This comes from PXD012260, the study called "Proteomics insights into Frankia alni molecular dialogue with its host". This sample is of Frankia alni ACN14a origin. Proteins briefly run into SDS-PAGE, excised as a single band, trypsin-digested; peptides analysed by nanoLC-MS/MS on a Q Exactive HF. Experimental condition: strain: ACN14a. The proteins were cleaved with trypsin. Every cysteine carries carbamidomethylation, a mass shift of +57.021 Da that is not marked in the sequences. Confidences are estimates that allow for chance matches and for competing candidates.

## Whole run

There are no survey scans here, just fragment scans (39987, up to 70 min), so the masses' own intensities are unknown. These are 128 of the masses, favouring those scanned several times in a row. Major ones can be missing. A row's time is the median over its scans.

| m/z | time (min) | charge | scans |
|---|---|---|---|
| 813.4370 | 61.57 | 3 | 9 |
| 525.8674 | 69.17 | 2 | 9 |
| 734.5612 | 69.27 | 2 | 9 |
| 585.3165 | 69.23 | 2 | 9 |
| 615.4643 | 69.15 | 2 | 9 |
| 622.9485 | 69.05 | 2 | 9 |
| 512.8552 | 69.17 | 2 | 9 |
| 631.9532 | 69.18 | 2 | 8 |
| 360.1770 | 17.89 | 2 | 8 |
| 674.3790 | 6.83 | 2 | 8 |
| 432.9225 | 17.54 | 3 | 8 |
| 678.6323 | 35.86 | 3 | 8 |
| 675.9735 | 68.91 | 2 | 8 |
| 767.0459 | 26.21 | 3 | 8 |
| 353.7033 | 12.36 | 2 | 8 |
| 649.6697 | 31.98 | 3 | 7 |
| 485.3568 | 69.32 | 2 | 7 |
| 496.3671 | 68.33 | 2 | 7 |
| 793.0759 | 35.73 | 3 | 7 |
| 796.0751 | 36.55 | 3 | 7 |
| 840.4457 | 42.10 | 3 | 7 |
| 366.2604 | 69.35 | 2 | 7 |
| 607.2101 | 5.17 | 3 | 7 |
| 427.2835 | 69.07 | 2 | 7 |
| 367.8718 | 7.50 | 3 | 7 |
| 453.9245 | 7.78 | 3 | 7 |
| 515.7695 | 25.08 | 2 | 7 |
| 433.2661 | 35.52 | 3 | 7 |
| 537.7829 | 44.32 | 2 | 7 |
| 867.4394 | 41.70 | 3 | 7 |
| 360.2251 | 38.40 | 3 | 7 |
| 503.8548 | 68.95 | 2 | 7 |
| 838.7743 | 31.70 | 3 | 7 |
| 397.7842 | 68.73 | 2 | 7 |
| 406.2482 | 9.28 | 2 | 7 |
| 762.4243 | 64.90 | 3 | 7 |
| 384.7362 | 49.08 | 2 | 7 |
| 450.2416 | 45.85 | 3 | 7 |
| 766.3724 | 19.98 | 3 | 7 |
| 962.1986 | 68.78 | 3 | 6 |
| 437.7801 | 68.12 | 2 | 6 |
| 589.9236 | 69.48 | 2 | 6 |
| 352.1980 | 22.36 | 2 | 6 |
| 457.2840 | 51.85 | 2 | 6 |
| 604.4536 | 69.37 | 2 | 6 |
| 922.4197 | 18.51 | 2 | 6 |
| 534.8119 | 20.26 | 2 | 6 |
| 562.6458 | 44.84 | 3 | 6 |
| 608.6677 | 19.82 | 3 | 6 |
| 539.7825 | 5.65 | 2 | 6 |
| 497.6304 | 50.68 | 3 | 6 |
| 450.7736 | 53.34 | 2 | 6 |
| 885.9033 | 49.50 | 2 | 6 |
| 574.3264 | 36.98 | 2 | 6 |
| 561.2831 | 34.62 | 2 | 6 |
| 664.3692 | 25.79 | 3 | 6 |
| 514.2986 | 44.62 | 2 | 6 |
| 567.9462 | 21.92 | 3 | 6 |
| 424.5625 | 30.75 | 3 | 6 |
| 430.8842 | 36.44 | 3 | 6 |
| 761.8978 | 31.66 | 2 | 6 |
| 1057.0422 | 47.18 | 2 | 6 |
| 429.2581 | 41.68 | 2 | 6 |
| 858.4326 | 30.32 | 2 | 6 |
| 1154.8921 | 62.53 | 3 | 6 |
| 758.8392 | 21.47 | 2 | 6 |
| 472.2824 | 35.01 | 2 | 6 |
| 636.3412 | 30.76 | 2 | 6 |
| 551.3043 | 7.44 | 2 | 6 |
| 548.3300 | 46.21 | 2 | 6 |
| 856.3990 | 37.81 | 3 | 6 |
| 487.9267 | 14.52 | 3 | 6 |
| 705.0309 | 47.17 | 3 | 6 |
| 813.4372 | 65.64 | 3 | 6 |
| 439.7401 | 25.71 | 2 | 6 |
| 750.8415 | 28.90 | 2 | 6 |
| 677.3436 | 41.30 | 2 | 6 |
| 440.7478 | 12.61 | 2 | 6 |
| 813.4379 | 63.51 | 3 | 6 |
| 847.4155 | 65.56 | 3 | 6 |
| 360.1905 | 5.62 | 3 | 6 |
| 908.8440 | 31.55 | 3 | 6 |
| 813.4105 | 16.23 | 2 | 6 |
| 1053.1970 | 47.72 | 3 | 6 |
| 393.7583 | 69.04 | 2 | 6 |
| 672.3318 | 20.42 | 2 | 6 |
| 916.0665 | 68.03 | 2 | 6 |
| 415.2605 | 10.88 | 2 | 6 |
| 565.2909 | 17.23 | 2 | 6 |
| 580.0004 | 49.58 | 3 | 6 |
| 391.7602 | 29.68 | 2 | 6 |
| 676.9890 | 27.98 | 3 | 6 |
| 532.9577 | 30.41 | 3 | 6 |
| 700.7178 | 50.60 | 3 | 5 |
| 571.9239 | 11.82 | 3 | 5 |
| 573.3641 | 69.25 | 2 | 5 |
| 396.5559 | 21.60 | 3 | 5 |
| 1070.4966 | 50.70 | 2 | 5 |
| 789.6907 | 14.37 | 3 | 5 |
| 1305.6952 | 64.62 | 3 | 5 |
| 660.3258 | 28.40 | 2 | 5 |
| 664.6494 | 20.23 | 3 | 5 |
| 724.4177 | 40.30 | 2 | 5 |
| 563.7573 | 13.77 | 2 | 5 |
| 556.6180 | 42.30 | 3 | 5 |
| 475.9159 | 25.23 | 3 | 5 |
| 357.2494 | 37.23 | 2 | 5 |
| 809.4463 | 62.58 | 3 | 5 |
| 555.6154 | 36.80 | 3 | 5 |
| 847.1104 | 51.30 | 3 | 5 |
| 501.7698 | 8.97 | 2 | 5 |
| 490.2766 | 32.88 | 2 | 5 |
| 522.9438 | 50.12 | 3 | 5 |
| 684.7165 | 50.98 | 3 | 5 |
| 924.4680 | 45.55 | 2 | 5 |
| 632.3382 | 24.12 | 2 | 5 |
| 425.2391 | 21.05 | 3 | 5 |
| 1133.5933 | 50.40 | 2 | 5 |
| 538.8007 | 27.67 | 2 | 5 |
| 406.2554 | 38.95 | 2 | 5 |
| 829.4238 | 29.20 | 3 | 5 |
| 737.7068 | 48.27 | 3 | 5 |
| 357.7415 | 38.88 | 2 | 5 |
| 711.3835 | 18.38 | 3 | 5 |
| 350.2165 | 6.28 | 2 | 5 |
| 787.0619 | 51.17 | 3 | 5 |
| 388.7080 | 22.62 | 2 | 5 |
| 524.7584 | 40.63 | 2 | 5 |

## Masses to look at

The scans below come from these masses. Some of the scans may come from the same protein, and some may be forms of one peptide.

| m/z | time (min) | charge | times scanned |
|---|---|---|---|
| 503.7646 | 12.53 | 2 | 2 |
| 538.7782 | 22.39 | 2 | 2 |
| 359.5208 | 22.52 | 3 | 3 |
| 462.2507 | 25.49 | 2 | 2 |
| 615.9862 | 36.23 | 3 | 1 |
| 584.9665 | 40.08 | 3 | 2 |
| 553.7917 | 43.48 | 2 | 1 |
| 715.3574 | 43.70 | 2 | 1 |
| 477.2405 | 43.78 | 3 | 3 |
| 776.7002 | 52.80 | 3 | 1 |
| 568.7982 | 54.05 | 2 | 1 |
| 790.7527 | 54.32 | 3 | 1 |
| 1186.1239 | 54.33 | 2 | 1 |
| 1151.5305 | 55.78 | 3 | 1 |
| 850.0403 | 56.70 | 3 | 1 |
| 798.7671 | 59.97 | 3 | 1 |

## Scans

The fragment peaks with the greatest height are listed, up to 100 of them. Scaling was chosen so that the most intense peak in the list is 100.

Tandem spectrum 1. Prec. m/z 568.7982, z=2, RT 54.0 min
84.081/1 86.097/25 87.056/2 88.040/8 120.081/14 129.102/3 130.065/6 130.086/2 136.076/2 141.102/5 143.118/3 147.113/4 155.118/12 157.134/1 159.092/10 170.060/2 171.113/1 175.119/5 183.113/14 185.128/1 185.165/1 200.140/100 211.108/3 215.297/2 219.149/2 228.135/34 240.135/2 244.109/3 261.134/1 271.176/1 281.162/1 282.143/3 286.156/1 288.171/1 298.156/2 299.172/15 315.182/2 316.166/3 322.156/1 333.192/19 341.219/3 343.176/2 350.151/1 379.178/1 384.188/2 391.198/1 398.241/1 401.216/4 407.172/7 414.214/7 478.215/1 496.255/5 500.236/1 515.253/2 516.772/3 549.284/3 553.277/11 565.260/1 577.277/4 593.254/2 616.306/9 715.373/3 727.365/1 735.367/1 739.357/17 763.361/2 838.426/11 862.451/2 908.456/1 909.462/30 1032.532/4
Interpretation: NIAVWGYWK
Match probability: 0.99
Alternative assignments: none close
From: Halogenase (FRAAL4634, Q0RGW0)
Identified fragments: a2 = 200.140; b2 = 228.135; y7 = 909.462; immonium L/I = 86.097; y2 = 333.192; y5 = 739.357; b3 = 299.172; y4 = 553.277; y6 = 838.426; immonium W = 159.092; internal AVWG = 414.214; internal WGY = 407.172; y3 = 496.255; y1 = 147.113; internal WG = 244.109; y2-NH3 = 316.166; y1-H2O = 129.102; internal AV-CO = 143.118; b3-NH3 = 282.143; b2-NH3 = 211.108; internal VWG = 343.176; immonium Y = 136.076; internal WGYW = 593.254; a1 = 87.056; y1-NH3 = 130.086; y2-H2O = 315.182; internal AV = 171.113; b4 = 398.241; internal IA = 185.128; internal YW = 350.151; immonium K-NH3 = 84.081; internal IA-CO = 157.134; b3-H2O = 281.162; internal YW-CO = 322.156; internal VW = 286.156; a3 = 271.176
Likely co-fragmented peptide: VQLVGDDLFVTNPER (3+, m/z 567.97): y1 = 175.119; b3 = 341.219; y3 = 401.216; y5 = 616.306; y6 = 715.373; b7 = 727.365

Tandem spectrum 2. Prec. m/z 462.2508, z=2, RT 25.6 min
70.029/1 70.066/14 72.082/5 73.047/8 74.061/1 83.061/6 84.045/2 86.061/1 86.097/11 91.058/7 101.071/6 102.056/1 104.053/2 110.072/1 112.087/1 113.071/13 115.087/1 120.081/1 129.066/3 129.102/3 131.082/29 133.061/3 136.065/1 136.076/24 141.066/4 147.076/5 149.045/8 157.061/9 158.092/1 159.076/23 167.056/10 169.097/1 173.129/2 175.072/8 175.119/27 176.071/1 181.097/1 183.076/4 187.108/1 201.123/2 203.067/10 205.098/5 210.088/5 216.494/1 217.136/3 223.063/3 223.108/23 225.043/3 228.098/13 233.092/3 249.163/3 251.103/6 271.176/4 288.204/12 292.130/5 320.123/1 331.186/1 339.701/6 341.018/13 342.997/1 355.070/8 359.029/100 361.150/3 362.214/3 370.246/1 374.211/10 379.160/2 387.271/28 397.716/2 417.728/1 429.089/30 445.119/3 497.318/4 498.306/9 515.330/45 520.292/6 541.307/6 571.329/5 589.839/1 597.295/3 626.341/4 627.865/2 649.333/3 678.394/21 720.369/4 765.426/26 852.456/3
Interpretation: ASSYQVLR
Match probability: 0.99
Alternative assignments: none close
From: Halogenase (FRAAL4634, Q0RGW0)
Identified fragments: y4 = 515.330; a2 = 131.082; y3 = 387.271; y1 = 175.119; y6 = 765.426; immonium Y = 136.076; internal SY-CO = 223.108; b2 = 159.076; y5 = 678.394; b3-H2O = 228.098; y2 = 288.204; immonium L/I = 86.097; y6-H2O++ = 374.211; internal SS-H2O = 157.061; y4-NH3 = 498.306; internal SS = 175.072; immonium Q = 101.071; internal SY = 251.103; y5++ = 339.701; internal YQ = 292.130; immonium V = 72.082; internal SS-CO = 147.076; y4-H2O = 497.318; y2-NH3 = 271.176; b2-H2O = 141.066; internal SYQ-H2O = 361.150; y7 = 852.456; internal SY-H2O = 233.092; internal SYQ = 379.160; immonium Q-NH3 = 84.045; y5-NH3++ = 331.186; y1-NH3 = 158.092; y7-H2O++ = 417.728; y3-NH3 = 370.246; immonium R-NH3 = 112.087

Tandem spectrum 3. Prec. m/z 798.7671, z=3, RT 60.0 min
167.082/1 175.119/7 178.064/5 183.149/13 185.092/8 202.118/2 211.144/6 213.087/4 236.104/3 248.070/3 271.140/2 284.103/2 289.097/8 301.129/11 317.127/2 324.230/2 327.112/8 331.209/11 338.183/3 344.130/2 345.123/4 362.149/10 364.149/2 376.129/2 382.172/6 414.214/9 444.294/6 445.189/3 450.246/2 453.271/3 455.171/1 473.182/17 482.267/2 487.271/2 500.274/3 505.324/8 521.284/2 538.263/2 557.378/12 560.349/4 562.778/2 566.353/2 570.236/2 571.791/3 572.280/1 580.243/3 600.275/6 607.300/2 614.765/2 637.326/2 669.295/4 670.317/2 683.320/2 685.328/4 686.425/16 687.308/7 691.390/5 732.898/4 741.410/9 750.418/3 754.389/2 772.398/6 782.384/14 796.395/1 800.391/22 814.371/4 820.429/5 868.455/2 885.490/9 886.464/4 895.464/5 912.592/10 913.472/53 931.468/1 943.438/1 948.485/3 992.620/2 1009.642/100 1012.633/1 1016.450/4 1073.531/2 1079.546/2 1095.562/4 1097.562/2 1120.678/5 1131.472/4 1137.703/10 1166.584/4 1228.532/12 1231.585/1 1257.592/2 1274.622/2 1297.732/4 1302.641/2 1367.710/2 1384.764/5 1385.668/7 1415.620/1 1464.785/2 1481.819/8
Interpretation: YHIGESLLPSCQPILELLGVR
Match probability: 0.99
Alternative assignments: none close
From: Halogenase (FRAAL4634, Q0RGW0)
Identified fragments: y9 = 1009.642; b8 = 913.472; b7 = 800.391; internal PSCQ = 473.182; y6 = 686.425; b7-H2O = 782.384; internal LP-CO = 183.149; y5 = 557.378; y3 = 331.209; b2 = 301.129; y10 = 1137.703; y8 = 912.592; a8 = 885.490; y13++ = 741.410; b3 = 414.214; y13 = 1481.819; y9++ = 505.324; internal PSC-H2O = 327.112; internal CQ = 289.097; internal PS = 185.092; b12 = 1385.668; b6 = 687.308; y1 = 175.119; internal LP = 211.144; y4 = 444.294; a7 = 772.398; b5 = 600.275; y10-NH3 = 1120.678; b8-H2O = 895.464; y12 = 1384.764; y10-H2O++ = 560.349; internal PSC = 345.123; b6-H2O = 669.295; y11 = 1297.732; y13-NH3++ = 732.898; internal SC = 248.070; internal PILE = 453.271; b10-H2O = 1079.546; internal SCQ = 376.129; b10 = 1097.562; b11 = 1257.592; internal LLP = 324.230; internal PSCQPI = 683.320; y13-NH3 = 1464.785; y9-NH3 = 992.620; internal PSCQP = 570.236; internal PILEL = 566.353; a5 = 572.280; internal PS-H2O = 167.082

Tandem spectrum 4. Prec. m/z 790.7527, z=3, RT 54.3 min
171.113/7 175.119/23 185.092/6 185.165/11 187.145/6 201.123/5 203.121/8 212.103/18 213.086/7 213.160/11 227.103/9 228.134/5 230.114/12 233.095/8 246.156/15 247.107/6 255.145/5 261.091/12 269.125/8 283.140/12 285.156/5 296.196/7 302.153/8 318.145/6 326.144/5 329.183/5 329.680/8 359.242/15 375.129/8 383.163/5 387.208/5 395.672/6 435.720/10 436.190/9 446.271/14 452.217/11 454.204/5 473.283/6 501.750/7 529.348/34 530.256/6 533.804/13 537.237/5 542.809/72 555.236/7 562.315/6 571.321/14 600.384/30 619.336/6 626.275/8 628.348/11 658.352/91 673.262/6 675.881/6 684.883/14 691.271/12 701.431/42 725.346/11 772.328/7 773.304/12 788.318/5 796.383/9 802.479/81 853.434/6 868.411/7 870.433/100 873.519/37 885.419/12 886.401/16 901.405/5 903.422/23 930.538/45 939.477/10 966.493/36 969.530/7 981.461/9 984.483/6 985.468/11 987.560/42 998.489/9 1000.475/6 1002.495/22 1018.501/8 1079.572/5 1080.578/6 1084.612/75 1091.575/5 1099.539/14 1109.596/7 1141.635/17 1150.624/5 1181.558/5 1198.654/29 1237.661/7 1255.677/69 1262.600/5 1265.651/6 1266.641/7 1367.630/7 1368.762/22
Interpretation: MENSTQVLVIGGGPGGATTAGLLAR
Match probability: 0.99
Alternative assignments: none close
From: Halogenase (FRAAL4634, Q0RGW0)
Identified fragments: y8 = 802.479; y12 = 1084.612; y12++ = 542.809; y15 = 1255.677; y10 = 930.538; y11 = 987.560; y7 = 701.431; y9 = 873.519; y5 = 529.348; y6 = 600.384; y14 = 1198.654; y1 = 175.119; b8 = 903.422; y16 = 1368.762; b9 = 1002.495; internal GGP = 212.103; y13 = 1141.635; b8-NH3 = 886.401; y3 = 359.242; y2 = 246.156; y16++ = 684.883; y13++ = 571.321; y12-H2O++ = 533.804; internal PGGA = 283.140; b8-H2O = 885.419; b2 = 261.091; internal TQ = 230.114; b6 = 691.271; internal VL-CO = 185.165; internal VL = 213.160; b9-NH3 = 985.468; y15++ = 628.348; internal GGGP = 269.125; a2 = 233.095; b3 = 375.129; internal IG = 171.113; b7-H2O = 772.328; y15-H2O = 1237.661; b9-H2O = 984.483; y16-H2O++ = 675.881; b6-H2O = 673.262; y13-H2O++ = 562.315; y15-H2O++ = 619.336; internal QV = 228.134; internal TQV = 329.183; internal IGGG = 285.156

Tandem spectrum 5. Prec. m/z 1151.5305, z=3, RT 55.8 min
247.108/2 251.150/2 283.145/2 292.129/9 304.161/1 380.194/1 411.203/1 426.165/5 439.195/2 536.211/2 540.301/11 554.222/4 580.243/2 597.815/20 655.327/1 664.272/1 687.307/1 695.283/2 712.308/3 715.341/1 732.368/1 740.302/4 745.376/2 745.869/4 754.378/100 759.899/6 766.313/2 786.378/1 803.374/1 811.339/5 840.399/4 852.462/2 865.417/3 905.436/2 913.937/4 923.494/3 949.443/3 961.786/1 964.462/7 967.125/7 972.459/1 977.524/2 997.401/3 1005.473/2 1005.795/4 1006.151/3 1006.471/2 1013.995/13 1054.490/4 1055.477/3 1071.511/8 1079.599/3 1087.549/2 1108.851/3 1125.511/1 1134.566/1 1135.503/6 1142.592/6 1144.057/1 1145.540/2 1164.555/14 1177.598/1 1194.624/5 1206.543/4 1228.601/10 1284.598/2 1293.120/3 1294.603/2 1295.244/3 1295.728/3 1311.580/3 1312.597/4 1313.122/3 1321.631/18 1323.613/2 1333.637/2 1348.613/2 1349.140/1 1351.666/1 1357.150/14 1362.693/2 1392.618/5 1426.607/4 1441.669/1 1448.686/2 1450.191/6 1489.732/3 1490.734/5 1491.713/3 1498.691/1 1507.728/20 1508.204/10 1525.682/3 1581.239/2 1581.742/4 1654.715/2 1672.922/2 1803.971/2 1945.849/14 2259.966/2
Interpretation: GAYFDWAGEKWDVTFGDPTDDRASSYQVLR
Match probability: 0.99
Alternative assignments: none close
From: Halogenase (FRAAL4634, Q0RGW0)
Identified fragments: y13++ = 754.378; y13 = 1507.728; y10++ = 597.815; y23++ = 1321.631; y20++ = 1164.555; y24++ = 1357.150; b17 = 1945.849; y18++ = 1013.995; y9++ = 540.301; y21++ = 1228.601; b3 = 292.129; y19++ = 1071.511; y17++ = 964.462; y25++ = 1450.191; y10 = 1194.624; internal YFD = 426.165; b7 = 811.339; y13-NH3 = 1490.734; y16++ = 913.937; b5 = 554.222; b12 = 1426.607; y13-NH3++ = 745.869; y27++ isotope = 1581.742; y27+++ = 1054.490; b6 = 740.302; y15++ = 840.399; y9 = 1079.599; b11 = 1311.580; y13-H2O = 1489.732; y28+++ = 1108.851; y22++ = 1293.120; b13 = 1525.682; a6 = 712.308; y8 = 923.494; b9 = 997.401; y23-NH3++ = 1313.122; prec-H2O+++ = 1145.540; y16-NH3++ = 905.436; y13-H2O++ = 745.376; y27++ = 1581.239; y18-NH3++ = 1005.473; y22-NH3++ = 1284.598; y24-NH3++ = 1348.613; y7 = 852.462; b4 = 439.195; b5-H2O = 536.211; y25-NH3++ = 1441.669; a4 = 411.203; y11++ = 655.327; y26-H2O++ = 1498.691; y14-NH3++ = 803.374; y10-NH3 = 1177.598; b10 = 1125.511

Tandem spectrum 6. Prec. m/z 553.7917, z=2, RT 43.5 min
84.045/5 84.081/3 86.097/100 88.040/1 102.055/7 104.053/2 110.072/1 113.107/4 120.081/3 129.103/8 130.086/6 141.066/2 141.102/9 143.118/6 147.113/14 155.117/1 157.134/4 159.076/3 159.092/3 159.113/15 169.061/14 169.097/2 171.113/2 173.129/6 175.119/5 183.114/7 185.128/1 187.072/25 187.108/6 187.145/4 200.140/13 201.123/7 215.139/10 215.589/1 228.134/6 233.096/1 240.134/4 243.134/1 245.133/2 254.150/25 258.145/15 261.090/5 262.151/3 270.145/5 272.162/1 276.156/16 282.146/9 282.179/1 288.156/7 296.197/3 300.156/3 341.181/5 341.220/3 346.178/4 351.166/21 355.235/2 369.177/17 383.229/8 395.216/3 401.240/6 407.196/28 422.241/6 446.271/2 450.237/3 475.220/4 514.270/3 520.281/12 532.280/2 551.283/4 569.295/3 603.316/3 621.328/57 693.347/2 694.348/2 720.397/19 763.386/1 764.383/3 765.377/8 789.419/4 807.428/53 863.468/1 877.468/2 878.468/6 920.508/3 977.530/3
Interpretation: EGISVTLMEK
Match probability: 0.99
Alternative assignments: none close
From: Halogenase (FRAAL4634, Q0RGW0)
Identified fragments: immonium L/I = 86.097; y5 = 621.328; y7 = 807.428; y3 = 407.196; b2 = 187.072; y6 = 720.397; b4-H2O = 369.177; y2 = 276.156; internal SV-CO = 159.113; y2-H2O = 258.145; y1 = 147.113; b2-H2O = 169.061; y4 = 520.281; internal TL = 215.139; b3-H2O = 282.146; y1-H2O = 129.103; internal IS = 201.123; a1 = 102.055; internal SVT = 288.156; internal IS-H2O = 183.114; internal GI-CO = 143.118; y1-NH3 = 130.086; internal IS-CO = 173.129; internal ISVT = 401.240; internal SV = 187.108; internal ME = 261.090; internal SVT-H2O = 270.145; immonium E-H2O = 84.045; internal TL-CO = 187.145; internal TLME = 475.220; y7-H2O = 789.419; internal TLM = 346.178; a2 = 159.076; b3 = 300.156; y8 = 920.508; immonium K-NH3 = 84.081; y9 = 977.530; b6-H2O = 569.295; y5-H2O = 603.316; y7-H2O++ = 395.216; internal GI = 171.113; immonium M = 104.053; internal SV-H2O = 169.097; internal LM = 245.133; internal ME-CO = 233.096; a3 = 272.162

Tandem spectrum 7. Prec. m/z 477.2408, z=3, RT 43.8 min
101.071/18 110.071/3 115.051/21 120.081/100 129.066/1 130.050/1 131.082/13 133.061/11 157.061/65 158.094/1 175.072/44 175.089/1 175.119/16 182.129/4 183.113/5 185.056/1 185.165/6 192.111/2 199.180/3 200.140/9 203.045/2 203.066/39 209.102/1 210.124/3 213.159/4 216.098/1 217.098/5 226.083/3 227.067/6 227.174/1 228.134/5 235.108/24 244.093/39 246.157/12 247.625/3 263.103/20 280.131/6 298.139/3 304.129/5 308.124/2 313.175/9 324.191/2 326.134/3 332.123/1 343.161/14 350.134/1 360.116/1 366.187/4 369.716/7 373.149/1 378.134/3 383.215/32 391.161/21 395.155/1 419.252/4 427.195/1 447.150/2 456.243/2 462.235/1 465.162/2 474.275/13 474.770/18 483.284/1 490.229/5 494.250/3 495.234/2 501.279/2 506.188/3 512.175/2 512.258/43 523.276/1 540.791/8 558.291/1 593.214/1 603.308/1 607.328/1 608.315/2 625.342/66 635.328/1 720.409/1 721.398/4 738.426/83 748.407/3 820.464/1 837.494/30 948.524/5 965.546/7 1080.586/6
Interpretation: SDFDQVLLEHAR
Match probability: 0.99
Alternative assignments: none close
From: Halogenase (FRAAL4634, Q0RGW0)
Identified fragments: immonium F = 120.081; y6 = 738.426; y5 = 625.342; a2 = 175.072; y4 = 512.258; b2 = 203.066; internal DQ = 244.093; y3 = 383.215; y7 = 837.494; internal DF-CO = 235.108; internal FDQ = 391.161; internal DF = 263.103; y8-NH3++ = 474.770; immonium Q = 101.071; y1 = 175.119; internal DQV = 343.161; y8-H2O++ = 474.275; y2 = 246.157; internal QV-CO = 200.140; y5++ = 313.175; y9++ = 540.791; y6++ = 369.716; y8 = 965.546; internal VL-CO = 185.165; y9 = 1080.586; internal FDQV = 490.229; y8-NH3 = 948.524; internal QV = 228.134; y6-NH3 = 721.398; y3-NH3 = 366.187; y7++ = 419.252; internal VL = 213.159; internal DFDQ = 506.188; immonium H = 110.071; internal LL-CO = 199.180; y4-H2O++ = 247.625; y4-H2O = 494.250; internal DQVL = 456.243; y5-NH3 = 608.315; y4-NH3 = 495.234; b4 = 465.162; y3++ = 192.111; b4-H2O = 447.150; b2-H2O = 185.056; y8++ = 483.284; b5 = 593.214; internal LL = 227.174; b3 = 350.134; y1-NH3 = 158.094; y6-H2O = 720.409; b3-H2O = 332.123; internal DQ-CO = 216.098; y5-H2O = 607.328; y7-NH3 = 820.464; internal HA = 209.102

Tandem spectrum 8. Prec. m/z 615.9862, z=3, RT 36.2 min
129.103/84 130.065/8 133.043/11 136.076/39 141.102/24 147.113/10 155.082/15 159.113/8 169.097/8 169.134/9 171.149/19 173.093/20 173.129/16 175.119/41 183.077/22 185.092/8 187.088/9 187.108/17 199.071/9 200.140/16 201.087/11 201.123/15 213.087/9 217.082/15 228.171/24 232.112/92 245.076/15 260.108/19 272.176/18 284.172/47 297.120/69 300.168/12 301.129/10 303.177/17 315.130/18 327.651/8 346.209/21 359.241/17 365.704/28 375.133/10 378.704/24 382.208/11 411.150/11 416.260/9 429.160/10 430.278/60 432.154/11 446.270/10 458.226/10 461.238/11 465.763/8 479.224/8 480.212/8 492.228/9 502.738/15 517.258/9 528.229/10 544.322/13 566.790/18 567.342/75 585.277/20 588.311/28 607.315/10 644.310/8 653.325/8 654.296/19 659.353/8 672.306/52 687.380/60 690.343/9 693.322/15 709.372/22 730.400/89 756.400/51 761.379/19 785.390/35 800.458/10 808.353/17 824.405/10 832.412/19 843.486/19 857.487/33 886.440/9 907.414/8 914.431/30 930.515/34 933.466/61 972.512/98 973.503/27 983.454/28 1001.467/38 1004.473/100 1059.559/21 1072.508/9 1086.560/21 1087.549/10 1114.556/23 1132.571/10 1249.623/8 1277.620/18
Interpretation: RQNGESLESIYHAAIR as its M+2 isotope
Match probability: 0.99
Alternative assignments: none close
From: Halogenase (FRAAL4634, Q0RGW0)
Identified fragments: y6 = 730.400; y5 = 567.342; y4 = 430.278; b6 = 672.306; y5++ = 284.172; y1 = 175.119; immonium Y = 136.076; b9 = 1001.467; b7 = 785.390; y8 = 930.515; b8 = 914.431; y6++ = 365.704; b9-H2O = 983.454; b10 = 1114.556; y9 = 1059.559; a10 = 1086.560; b5 = 585.277; y7 = 843.486; b6-H2O = 654.296; b11 = 1277.620; y3 = 359.241; a8 = 886.440; b9-H2O++ = 492.228; a11 = 1249.623; a6 = 644.310; b6-H2O++ = 327.651; y8++ = 465.763

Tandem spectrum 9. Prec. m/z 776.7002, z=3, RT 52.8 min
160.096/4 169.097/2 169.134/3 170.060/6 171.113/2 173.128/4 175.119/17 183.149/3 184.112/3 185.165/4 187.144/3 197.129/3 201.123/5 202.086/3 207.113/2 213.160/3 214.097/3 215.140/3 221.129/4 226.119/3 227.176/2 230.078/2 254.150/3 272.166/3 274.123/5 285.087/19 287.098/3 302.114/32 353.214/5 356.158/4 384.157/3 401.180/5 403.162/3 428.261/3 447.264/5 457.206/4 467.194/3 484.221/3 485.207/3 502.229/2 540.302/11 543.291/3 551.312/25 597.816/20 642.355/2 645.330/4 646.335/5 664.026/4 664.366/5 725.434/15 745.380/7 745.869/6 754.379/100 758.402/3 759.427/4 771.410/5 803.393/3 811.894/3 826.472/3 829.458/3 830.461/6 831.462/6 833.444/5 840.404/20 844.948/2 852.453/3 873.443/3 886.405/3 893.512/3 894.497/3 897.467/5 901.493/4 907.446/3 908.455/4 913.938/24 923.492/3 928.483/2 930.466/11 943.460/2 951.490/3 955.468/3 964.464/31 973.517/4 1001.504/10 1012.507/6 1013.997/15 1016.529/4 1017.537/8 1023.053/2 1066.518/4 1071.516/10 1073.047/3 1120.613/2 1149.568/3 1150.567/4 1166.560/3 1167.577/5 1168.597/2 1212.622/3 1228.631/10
Against scan 5, this peptide measures about 1124.49 Da lighter. The peaks in common include scan 5's y9++, y10++, y13++, y15++, y16++, y17++, y18++ and y19++. Moved by the same mass: scan 5's b12 to 302.114 (b2 here).
Interpretation: WDVTFGDPTDDRASSYQVLR
Match probability: 0.99
Alternative assignments: none close
From: Halogenase (FRAAL4634, Q0RGW0)
Identified fragments: y13++ = 754.379; b2 = 302.114; y17++ = 964.464; y16++ = 913.938; y15++ = 840.404; y10++ = 597.816; y1 = 175.119; y18++ = 1013.997; y9++ = 540.302; y19++ = 1071.516; y13-H2O++ = 745.380; y13-NH3++ = 745.869; b3 = 401.180; internal VT = 201.123; internal VT-CO = 173.128; internal VL-CO = 185.165; y14++ = 811.894; internal VL = 213.160; y7 = 852.453; y8 = 923.492; b4-H2O = 484.221; b4 = 502.229

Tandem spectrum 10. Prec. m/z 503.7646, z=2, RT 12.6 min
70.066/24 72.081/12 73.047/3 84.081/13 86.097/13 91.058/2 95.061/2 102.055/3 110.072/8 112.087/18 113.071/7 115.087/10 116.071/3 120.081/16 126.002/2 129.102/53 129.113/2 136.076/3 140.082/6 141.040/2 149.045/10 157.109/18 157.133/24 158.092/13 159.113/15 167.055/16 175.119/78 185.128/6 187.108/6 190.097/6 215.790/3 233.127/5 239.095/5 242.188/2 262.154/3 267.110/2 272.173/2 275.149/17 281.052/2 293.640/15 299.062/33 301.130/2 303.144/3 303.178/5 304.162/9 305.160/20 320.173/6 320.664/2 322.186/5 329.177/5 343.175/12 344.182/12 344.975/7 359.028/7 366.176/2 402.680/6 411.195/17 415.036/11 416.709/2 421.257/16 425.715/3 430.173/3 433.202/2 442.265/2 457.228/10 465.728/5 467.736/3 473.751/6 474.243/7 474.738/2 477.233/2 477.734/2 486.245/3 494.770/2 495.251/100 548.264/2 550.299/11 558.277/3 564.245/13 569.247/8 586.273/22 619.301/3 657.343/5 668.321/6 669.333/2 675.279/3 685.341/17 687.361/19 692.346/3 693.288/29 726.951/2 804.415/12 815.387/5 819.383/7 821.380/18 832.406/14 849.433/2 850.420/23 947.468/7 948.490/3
Interpretation: RYHEVFR
Match probability: 0.99
Alternative assignments: none close
From: Halogenase (FRAAL4634, Q0RGW0)
Identified fragments: prec-NH3++ = 495.251; y1 = 175.119; y6 = 850.420; b4 = 586.273; y2-NH3 = 305.160; y5 = 687.361; immonium R-NH3 = 112.087; y1-H2O = 157.109; b5 = 685.341; immonium F = 120.081; y3 = 421.257; b4++ = 293.640; b6 = 832.406; y1-NH3 = 158.092; y5++ = 344.182; a6 = 804.415; immonium V = 72.081; b5++ = 343.175; y4 = 550.299; b3 = 457.228; b4-NH3 = 569.247; immonium H = 110.072; b5-NH3 = 668.321; b2 = 320.173; y2 = 322.186; b6-NH3 = 815.387; a5 = 657.343; b2-NH3 = 303.144; y6++ = 425.715; immonium Y = 136.076; a4 = 558.277; immonium E = 102.055; internal YHE = 430.173; internal YH = 301.130; a1 = 129.113; internal HE = 267.110; internal HEV = 366.176; b6++ = 416.709

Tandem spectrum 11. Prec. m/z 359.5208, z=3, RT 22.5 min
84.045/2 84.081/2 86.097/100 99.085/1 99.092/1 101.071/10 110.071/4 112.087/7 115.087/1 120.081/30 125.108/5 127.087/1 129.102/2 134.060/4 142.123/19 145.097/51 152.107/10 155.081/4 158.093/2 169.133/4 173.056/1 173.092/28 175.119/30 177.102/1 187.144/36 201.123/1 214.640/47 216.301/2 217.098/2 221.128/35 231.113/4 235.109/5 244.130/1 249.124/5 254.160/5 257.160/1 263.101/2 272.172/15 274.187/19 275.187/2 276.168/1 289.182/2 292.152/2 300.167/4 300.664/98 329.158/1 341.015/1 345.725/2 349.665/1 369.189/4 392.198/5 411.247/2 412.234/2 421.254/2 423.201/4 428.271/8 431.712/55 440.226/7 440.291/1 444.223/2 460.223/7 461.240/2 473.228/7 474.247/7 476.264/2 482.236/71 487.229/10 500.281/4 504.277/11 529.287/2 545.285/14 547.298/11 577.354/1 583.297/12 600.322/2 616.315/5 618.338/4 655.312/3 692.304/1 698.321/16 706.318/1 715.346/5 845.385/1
Interpretation: LTFDGDRPR
Match probability: 0.99
Alternative assignments: none close
From: Halogenase (FRAAL4634, Q0RGW0)
Identified fragments: immonium L/I = 86.097; y5++ = 300.664; y8++ = 482.236; y7++ = 431.712; y3++ = 214.640; a2 = 187.144; internal TF-CO = 221.128; y1 = 175.119; immonium F = 120.081; y6-NH3 = 698.321; y2 = 272.172; y5-NH3 = 583.297; y3 = 428.271; immonium R-NH3 = 112.087; y8-H2O++ = 473.228; y2-H2O = 254.160; internal TF = 249.124; internal FD-CO = 235.109; y6 = 715.346; internal TF-H2O = 231.113; internal DRP = 369.189; y7-NH3++ = 423.201; y1-NH3 = 158.093; internal FD = 263.101; y3-NH3 = 411.247; y5-NH3++ = 292.152; y5 = 600.322; y6-NH3++ = 349.665; internal GDR = 329.158; y7-NH3 = 845.385; internal DG = 173.056

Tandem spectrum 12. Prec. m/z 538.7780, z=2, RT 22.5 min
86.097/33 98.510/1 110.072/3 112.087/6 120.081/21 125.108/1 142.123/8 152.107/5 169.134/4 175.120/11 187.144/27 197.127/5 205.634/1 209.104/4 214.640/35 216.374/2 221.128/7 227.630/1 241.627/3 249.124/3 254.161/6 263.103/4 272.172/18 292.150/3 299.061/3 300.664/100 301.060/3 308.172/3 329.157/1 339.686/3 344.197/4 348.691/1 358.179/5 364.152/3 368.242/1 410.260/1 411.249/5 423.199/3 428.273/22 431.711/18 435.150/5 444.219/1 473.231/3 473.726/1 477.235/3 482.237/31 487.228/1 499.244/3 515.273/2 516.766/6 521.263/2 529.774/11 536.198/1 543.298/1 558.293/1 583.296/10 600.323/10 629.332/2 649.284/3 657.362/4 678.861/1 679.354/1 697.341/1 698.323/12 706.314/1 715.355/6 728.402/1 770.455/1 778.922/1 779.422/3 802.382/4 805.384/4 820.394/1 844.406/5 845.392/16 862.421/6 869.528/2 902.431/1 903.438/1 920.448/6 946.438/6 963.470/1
Same neutral mass as scan 11, in a different charge state and at about the same time. Recurring here: scan 11's y1, y2, y3, y5, y5++, y6, y7++ and y8++.
Interpretation: LTFDGDRPR
Match probability: 0.99
Alternative assignments: none close
From: Halogenase (FRAAL4634, Q0RGW0)
Identified fragments: y5++ = 300.664; immonium L/I = 86.097; y8++ = 482.237; a2 = 187.144; y3 = 428.273; immonium F = 120.081; y2 = 272.172; y7++ = 431.711; y7-NH3 = 845.392; y6-NH3 = 698.323; prec-H2O++ = 529.774; y1 = 175.120; y5-NH3 = 583.296; y5 = 600.323; internal TF-CO = 221.128; y8-NH3 = 946.438; y7 = 862.421; immonium R-NH3 = 112.087; y2-H2O = 254.161; y6 = 715.355; internal FDGD = 435.150; y3-NH3 = 411.249; b2-H2O = 197.127; y6++ = 358.179; y7-H2O = 844.406; internal FD = 263.103; b3-H2O = 344.197; b7 = 805.384; y7-NH3++ = 423.199; b6 = 649.284; internal TF = 249.124; y8-H2O++ = 473.231; b4 = 477.235; internal TFD = 364.152; y5-NH3++ = 292.150; y6-H2O = 697.341; internal GDR = 329.157; y4 = 543.298; y8-NH3++ = 473.726; y3-H2O = 410.260; y8 = 963.470; b8 = 902.431

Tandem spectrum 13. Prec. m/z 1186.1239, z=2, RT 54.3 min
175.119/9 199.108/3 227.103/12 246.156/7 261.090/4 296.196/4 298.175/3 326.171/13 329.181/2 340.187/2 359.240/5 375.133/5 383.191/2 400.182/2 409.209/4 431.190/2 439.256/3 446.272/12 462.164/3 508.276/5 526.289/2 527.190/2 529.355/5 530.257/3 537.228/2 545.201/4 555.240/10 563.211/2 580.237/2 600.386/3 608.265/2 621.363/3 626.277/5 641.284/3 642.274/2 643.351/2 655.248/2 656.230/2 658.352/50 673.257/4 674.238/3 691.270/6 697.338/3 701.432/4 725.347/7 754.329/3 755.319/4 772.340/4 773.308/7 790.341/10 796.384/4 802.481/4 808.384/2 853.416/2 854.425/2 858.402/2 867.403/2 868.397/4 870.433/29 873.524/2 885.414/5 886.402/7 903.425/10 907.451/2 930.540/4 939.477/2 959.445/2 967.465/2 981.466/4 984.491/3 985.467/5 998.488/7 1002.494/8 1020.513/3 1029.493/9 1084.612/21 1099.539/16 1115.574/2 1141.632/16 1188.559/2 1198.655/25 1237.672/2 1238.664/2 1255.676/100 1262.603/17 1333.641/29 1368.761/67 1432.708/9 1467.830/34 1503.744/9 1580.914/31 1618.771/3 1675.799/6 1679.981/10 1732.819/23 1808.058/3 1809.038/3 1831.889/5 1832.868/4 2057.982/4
Interpretation: MENSTQVLVIGGGPGGATTAGLLAR as its M+1 isotope
Match probability: 0.99
Alternative assignments: none close
From: Halogenase (FRAAL4634, Q0RGW0)
Identified fragments: y15 = 1255.676; y16 = 1368.761; y17 = 1467.830; y18 = 1580.914; y14 = 1198.655; y12 = 1084.612; y13 = 1141.632; b8 = 903.425; y19 = 1679.981; b7 = 790.341; y1 = 175.119; b9 = 1002.494; b8-NH3 = 886.402; b7-NH3 = 773.308; y2 = 246.156; b6 = 691.270; b3 = 375.133; b9-NH3 = 985.467; y3 = 359.240; b8-H2O = 885.414; y8 = 802.481; b6-H2O = 673.257; b2 = 261.090; b5-H2O = 545.201; y10 = 930.540; y7 = 701.432; y6 = 600.386; b9-H2O = 984.491; b4 = 462.164; internal NSTQ = 431.190; b10 = 1115.574; y9 = 873.524; b5 = 563.211; internal TQV = 329.181; y15-H2O = 1237.672

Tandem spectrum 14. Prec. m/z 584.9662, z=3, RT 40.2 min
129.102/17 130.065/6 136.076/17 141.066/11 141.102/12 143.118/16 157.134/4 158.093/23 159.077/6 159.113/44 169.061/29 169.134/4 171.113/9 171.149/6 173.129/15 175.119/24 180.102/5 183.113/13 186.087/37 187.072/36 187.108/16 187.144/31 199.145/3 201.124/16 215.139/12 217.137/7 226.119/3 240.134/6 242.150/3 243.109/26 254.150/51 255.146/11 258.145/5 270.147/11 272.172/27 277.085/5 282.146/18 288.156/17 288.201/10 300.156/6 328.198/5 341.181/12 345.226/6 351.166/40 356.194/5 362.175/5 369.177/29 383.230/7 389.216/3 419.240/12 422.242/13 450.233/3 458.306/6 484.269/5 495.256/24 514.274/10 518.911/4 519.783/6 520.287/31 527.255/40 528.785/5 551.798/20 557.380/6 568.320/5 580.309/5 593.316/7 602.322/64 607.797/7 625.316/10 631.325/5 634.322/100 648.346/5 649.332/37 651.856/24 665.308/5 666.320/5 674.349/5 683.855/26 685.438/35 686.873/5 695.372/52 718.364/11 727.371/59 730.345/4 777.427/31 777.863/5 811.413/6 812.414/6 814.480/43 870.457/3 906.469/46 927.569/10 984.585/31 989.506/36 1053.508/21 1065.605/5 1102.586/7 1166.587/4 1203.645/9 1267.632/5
Against scan 6, the neutral mass is about 646.31 Da heavier. Shared peaks include scan 6's b2 and b3. Shifted by that mass: scan 6's y3 to 1053.508 (y8 here), y4 to 1166.587 (y9 here), y5 to 1267.632 (y10 here).
Interpretation: EGISVTLM[+15.9949]EKETFPR
Match probability: 0.99
Alternative assignments: none close
From: Halogenase (FRAAL4634, Q0RGW0)
Identified fragments: y10++ = 634.322; y10-CH4SO++ = 602.322; y12++ = 727.371; y12-CH4SO++ = 695.372; y7 = 906.469; y8++ = 527.255; y5 = 649.332; y8-CH4SO = 989.506; b2 = 187.072; y6 = 777.427; y4 = 520.287; b2-H2O = 169.061; b4-H2O = 369.177; y2 = 272.172; y11++ = 683.855; y8-CH4SO++ = 495.256; y1 = 175.119; y11-CH4SO++ = 651.856; y1-NH3 = 158.093; y8 = 1053.508; b3-H2O = 282.146; internal SVT = 288.156; y3 = 419.240; y2-NH3 = 255.146; internal SVT-H2O = 270.147; y12-H2O++ = 718.364; y10-H2O++ = 625.316; y10-CH4SO = 1203.645; y9-CH4SO = 1102.586; internal GIS-H2O = 240.134; a2 = 159.077; b3 = 300.156; internal TLM[+15.9949] = 362.175; internal GIS = 258.145; y5-H2O = 631.325; y10 = 1267.632; y9 = 1166.587; y6++ = 389.216

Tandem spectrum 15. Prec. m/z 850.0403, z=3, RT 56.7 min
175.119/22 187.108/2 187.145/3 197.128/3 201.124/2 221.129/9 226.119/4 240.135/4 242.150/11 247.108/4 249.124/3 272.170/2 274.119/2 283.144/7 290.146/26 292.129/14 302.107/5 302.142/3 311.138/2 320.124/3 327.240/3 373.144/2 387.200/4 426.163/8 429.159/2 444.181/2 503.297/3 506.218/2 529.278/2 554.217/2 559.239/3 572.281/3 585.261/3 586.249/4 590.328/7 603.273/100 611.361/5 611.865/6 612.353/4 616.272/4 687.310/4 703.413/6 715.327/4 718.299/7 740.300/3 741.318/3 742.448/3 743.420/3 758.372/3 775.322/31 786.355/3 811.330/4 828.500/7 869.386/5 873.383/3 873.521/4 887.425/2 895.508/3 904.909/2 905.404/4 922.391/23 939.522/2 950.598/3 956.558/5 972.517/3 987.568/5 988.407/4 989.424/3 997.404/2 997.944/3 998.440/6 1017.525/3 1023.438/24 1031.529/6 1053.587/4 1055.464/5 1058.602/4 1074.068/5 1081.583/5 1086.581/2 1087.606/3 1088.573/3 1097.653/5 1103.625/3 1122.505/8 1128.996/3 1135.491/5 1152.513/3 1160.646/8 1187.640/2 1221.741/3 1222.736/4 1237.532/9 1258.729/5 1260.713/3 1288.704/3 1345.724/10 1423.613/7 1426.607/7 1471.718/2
Compared with scan 5, this peptide measures about 904.47 Da lighter. Recurring here: that scan's b3, b6, b9 and b12. Moved by the same mass, divided by the ion's charge: that scan's y10 to 290.146 (y2 here), y13++ to 302.142 (y5++ here), y23++ to 869.386 (y15++ here), y24++ to 904.909 (y16++ here), y25++ to 997.944 (y17++ here).
Interpretation: GAYFDWAGEKWDVTFGDPTDDR
Match probability: 0.99
Alternative assignments: none close
From: Halogenase (FRAAL4634, Q0RGW0)
Identified fragments: y5 = 603.273; y7 = 775.322; y2 = 290.146; y9 = 1023.438; y8 = 922.391; y1 = 175.119; b3 = 292.129; internal TF-CO = 221.129; y11 = 1237.532; y10 = 1122.505; internal YFD = 426.163; y6 = 718.299; internal YF-CO = 283.144; y12 = 1423.613; b12 = 1426.607; y17++ isotope = 998.440; y15++ = 869.386; y18++ = 1055.464; y16++ isotope = 905.404; y5-NH3 = 586.249; b6 = 740.300; y17++ = 997.944; internal FGD = 320.124; internal TF = 249.124; y5++ = 302.142; y5-H2O = 585.261; y19++ = 1128.996; y4 = 506.218; b3-H2O = 274.119; internal YF = 311.138; internal VT = 201.124; y16++ = 904.909; internal KWDV = 529.278; internal DPTD = 429.159; b9 = 997.404
Likely co-fragmented peptide: VAAIGQGFQGGLAELIR (2+, m/z 850.48): b3 = 242.150; y9 = 956.558; y10 = 1103.625; y11 = 1160.646; y12 = 1288.704; y13 = 1345.724

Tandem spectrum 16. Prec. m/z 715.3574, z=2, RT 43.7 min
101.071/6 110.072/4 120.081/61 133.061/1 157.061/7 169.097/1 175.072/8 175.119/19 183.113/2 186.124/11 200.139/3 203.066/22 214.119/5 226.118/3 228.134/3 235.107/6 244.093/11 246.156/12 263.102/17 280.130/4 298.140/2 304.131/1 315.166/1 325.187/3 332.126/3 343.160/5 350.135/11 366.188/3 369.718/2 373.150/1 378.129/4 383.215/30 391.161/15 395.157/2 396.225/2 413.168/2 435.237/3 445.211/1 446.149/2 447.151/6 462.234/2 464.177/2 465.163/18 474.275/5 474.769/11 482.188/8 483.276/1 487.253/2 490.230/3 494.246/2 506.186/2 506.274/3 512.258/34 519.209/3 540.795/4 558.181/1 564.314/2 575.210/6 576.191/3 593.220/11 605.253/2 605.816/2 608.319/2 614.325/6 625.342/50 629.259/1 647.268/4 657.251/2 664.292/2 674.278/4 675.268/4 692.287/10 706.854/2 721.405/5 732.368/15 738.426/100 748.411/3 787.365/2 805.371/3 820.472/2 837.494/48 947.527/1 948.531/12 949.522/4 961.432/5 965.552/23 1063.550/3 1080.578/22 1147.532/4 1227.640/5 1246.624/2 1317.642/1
Same neutral mass as scan 7, in a different charge state and at about the same time. The peaks in common include that scan's y5, y6, y6++, y7, y8, y8++, y9 and y9++.
Interpretation: SDFDQVLLEHAR
Match probability: 0.99
Alternative assignments: none close
From: Halogenase (FRAAL4634, Q0RGW0)
Identified fragments: y6 = 738.426; immonium F = 120.081; y5 = 625.342; y7 = 837.494; y4 = 512.258; y3 = 383.215; y8 = 965.552; b2 = 203.066; y9 = 1080.578; y1 = 175.119; b4 = 465.163; internal DF = 263.102; internal FDQ = 391.161; y2 = 246.156; y8-NH3 = 948.531; b5 = 593.220; b3 = 350.135; internal DQ = 244.093; y8-NH3++ = 474.769; b6 = 692.287; a2 = 175.072; b4-H2O = 447.151; internal DF-CO = 235.107; y10++ = 614.325; immonium Q = 101.071; b5-H2O = 575.210; y10 = 1227.640; internal DQV = 343.160; y6-NH3 = 721.405; y8-H2O++ = 474.275; internal DFD = 378.129; y9++ = 540.795; b6-H2O = 674.278; immonium H = 110.072; b6-NH3 = 675.268; y9-NH3 = 1063.550; internal FDQV = 490.230; internal QV = 228.134; b5-NH3 = 576.191; b3-H2O = 332.126; internal QV-CO = 200.139; y3-NH3 = 366.188; b7 = 805.371; y4-H2O = 494.246; y5-NH3 = 608.319; y10-NH3++ = 605.816; b7-H2O = 787.365; internal DFDQ = 506.186; y6++ = 369.718; y7-NH3 = 820.472; a6 = 664.292; y8++ = 483.276

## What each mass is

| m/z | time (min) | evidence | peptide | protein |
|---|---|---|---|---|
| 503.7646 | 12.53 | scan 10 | RYHEVFR | Halogenase (Q0RGW0) |
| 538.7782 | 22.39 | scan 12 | LTFDGDRPR | Halogenase (Q0RGW0) |
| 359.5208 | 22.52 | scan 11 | LTFDGDRPR | Halogenase (Q0RGW0) |
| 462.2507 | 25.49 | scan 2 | ASSYQVLR | Halogenase (Q0RGW0) |
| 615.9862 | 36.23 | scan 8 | RQNGESLESIYHAAIR as its M+2 isotope | Halogenase (Q0RGW0) |
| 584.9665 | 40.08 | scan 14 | EGISVTLM[+15.9949]EKETFPR | Halogenase (Q0RGW0) |
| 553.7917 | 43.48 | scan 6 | EGISVTLMEK | Halogenase (Q0RGW0) |
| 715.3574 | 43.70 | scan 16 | SDFDQVLLEHAR | Halogenase (Q0RGW0) |
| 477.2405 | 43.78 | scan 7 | SDFDQVLLEHAR | Halogenase (Q0RGW0) |
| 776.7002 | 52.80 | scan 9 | WDVTFGDPTDDRASSYQVLR | Halogenase (Q0RGW0) |
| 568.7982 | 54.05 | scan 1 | NIAVWGYWK | Halogenase (Q0RGW0) |
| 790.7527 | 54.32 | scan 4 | MENSTQVLVIGGGPGGATTAGLLAR | Halogenase (Q0RGW0) |
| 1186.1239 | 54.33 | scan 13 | MENSTQVLVIGGGPGGATTAGLLAR as its M+1 isotope | Halogenase (Q0RGW0) |
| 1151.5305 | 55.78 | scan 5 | GAYFDWAGEKWDVTFGDPTDDRASSYQVLR | Halogenase (Q0RGW0) |
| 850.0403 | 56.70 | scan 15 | GAYFDWAGEKWDVTFGDPTDDR | Halogenase (Q0RGW0) |
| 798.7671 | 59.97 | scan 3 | YHIGESLLPSCQPILELLGVR | Halogenase (Q0RGW0) |

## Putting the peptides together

- Scans 1, 2, 3, 4, 5, 6, 7, 8, 9, 10, 11, 12, 13, 14, 15 and 16: 13 peptides of Halogenase (FRAAL4634, Q0RGW0). These scans cover residues 1-61, 74-115, 130-138, 178-193 and 241-256 of its 501 residues.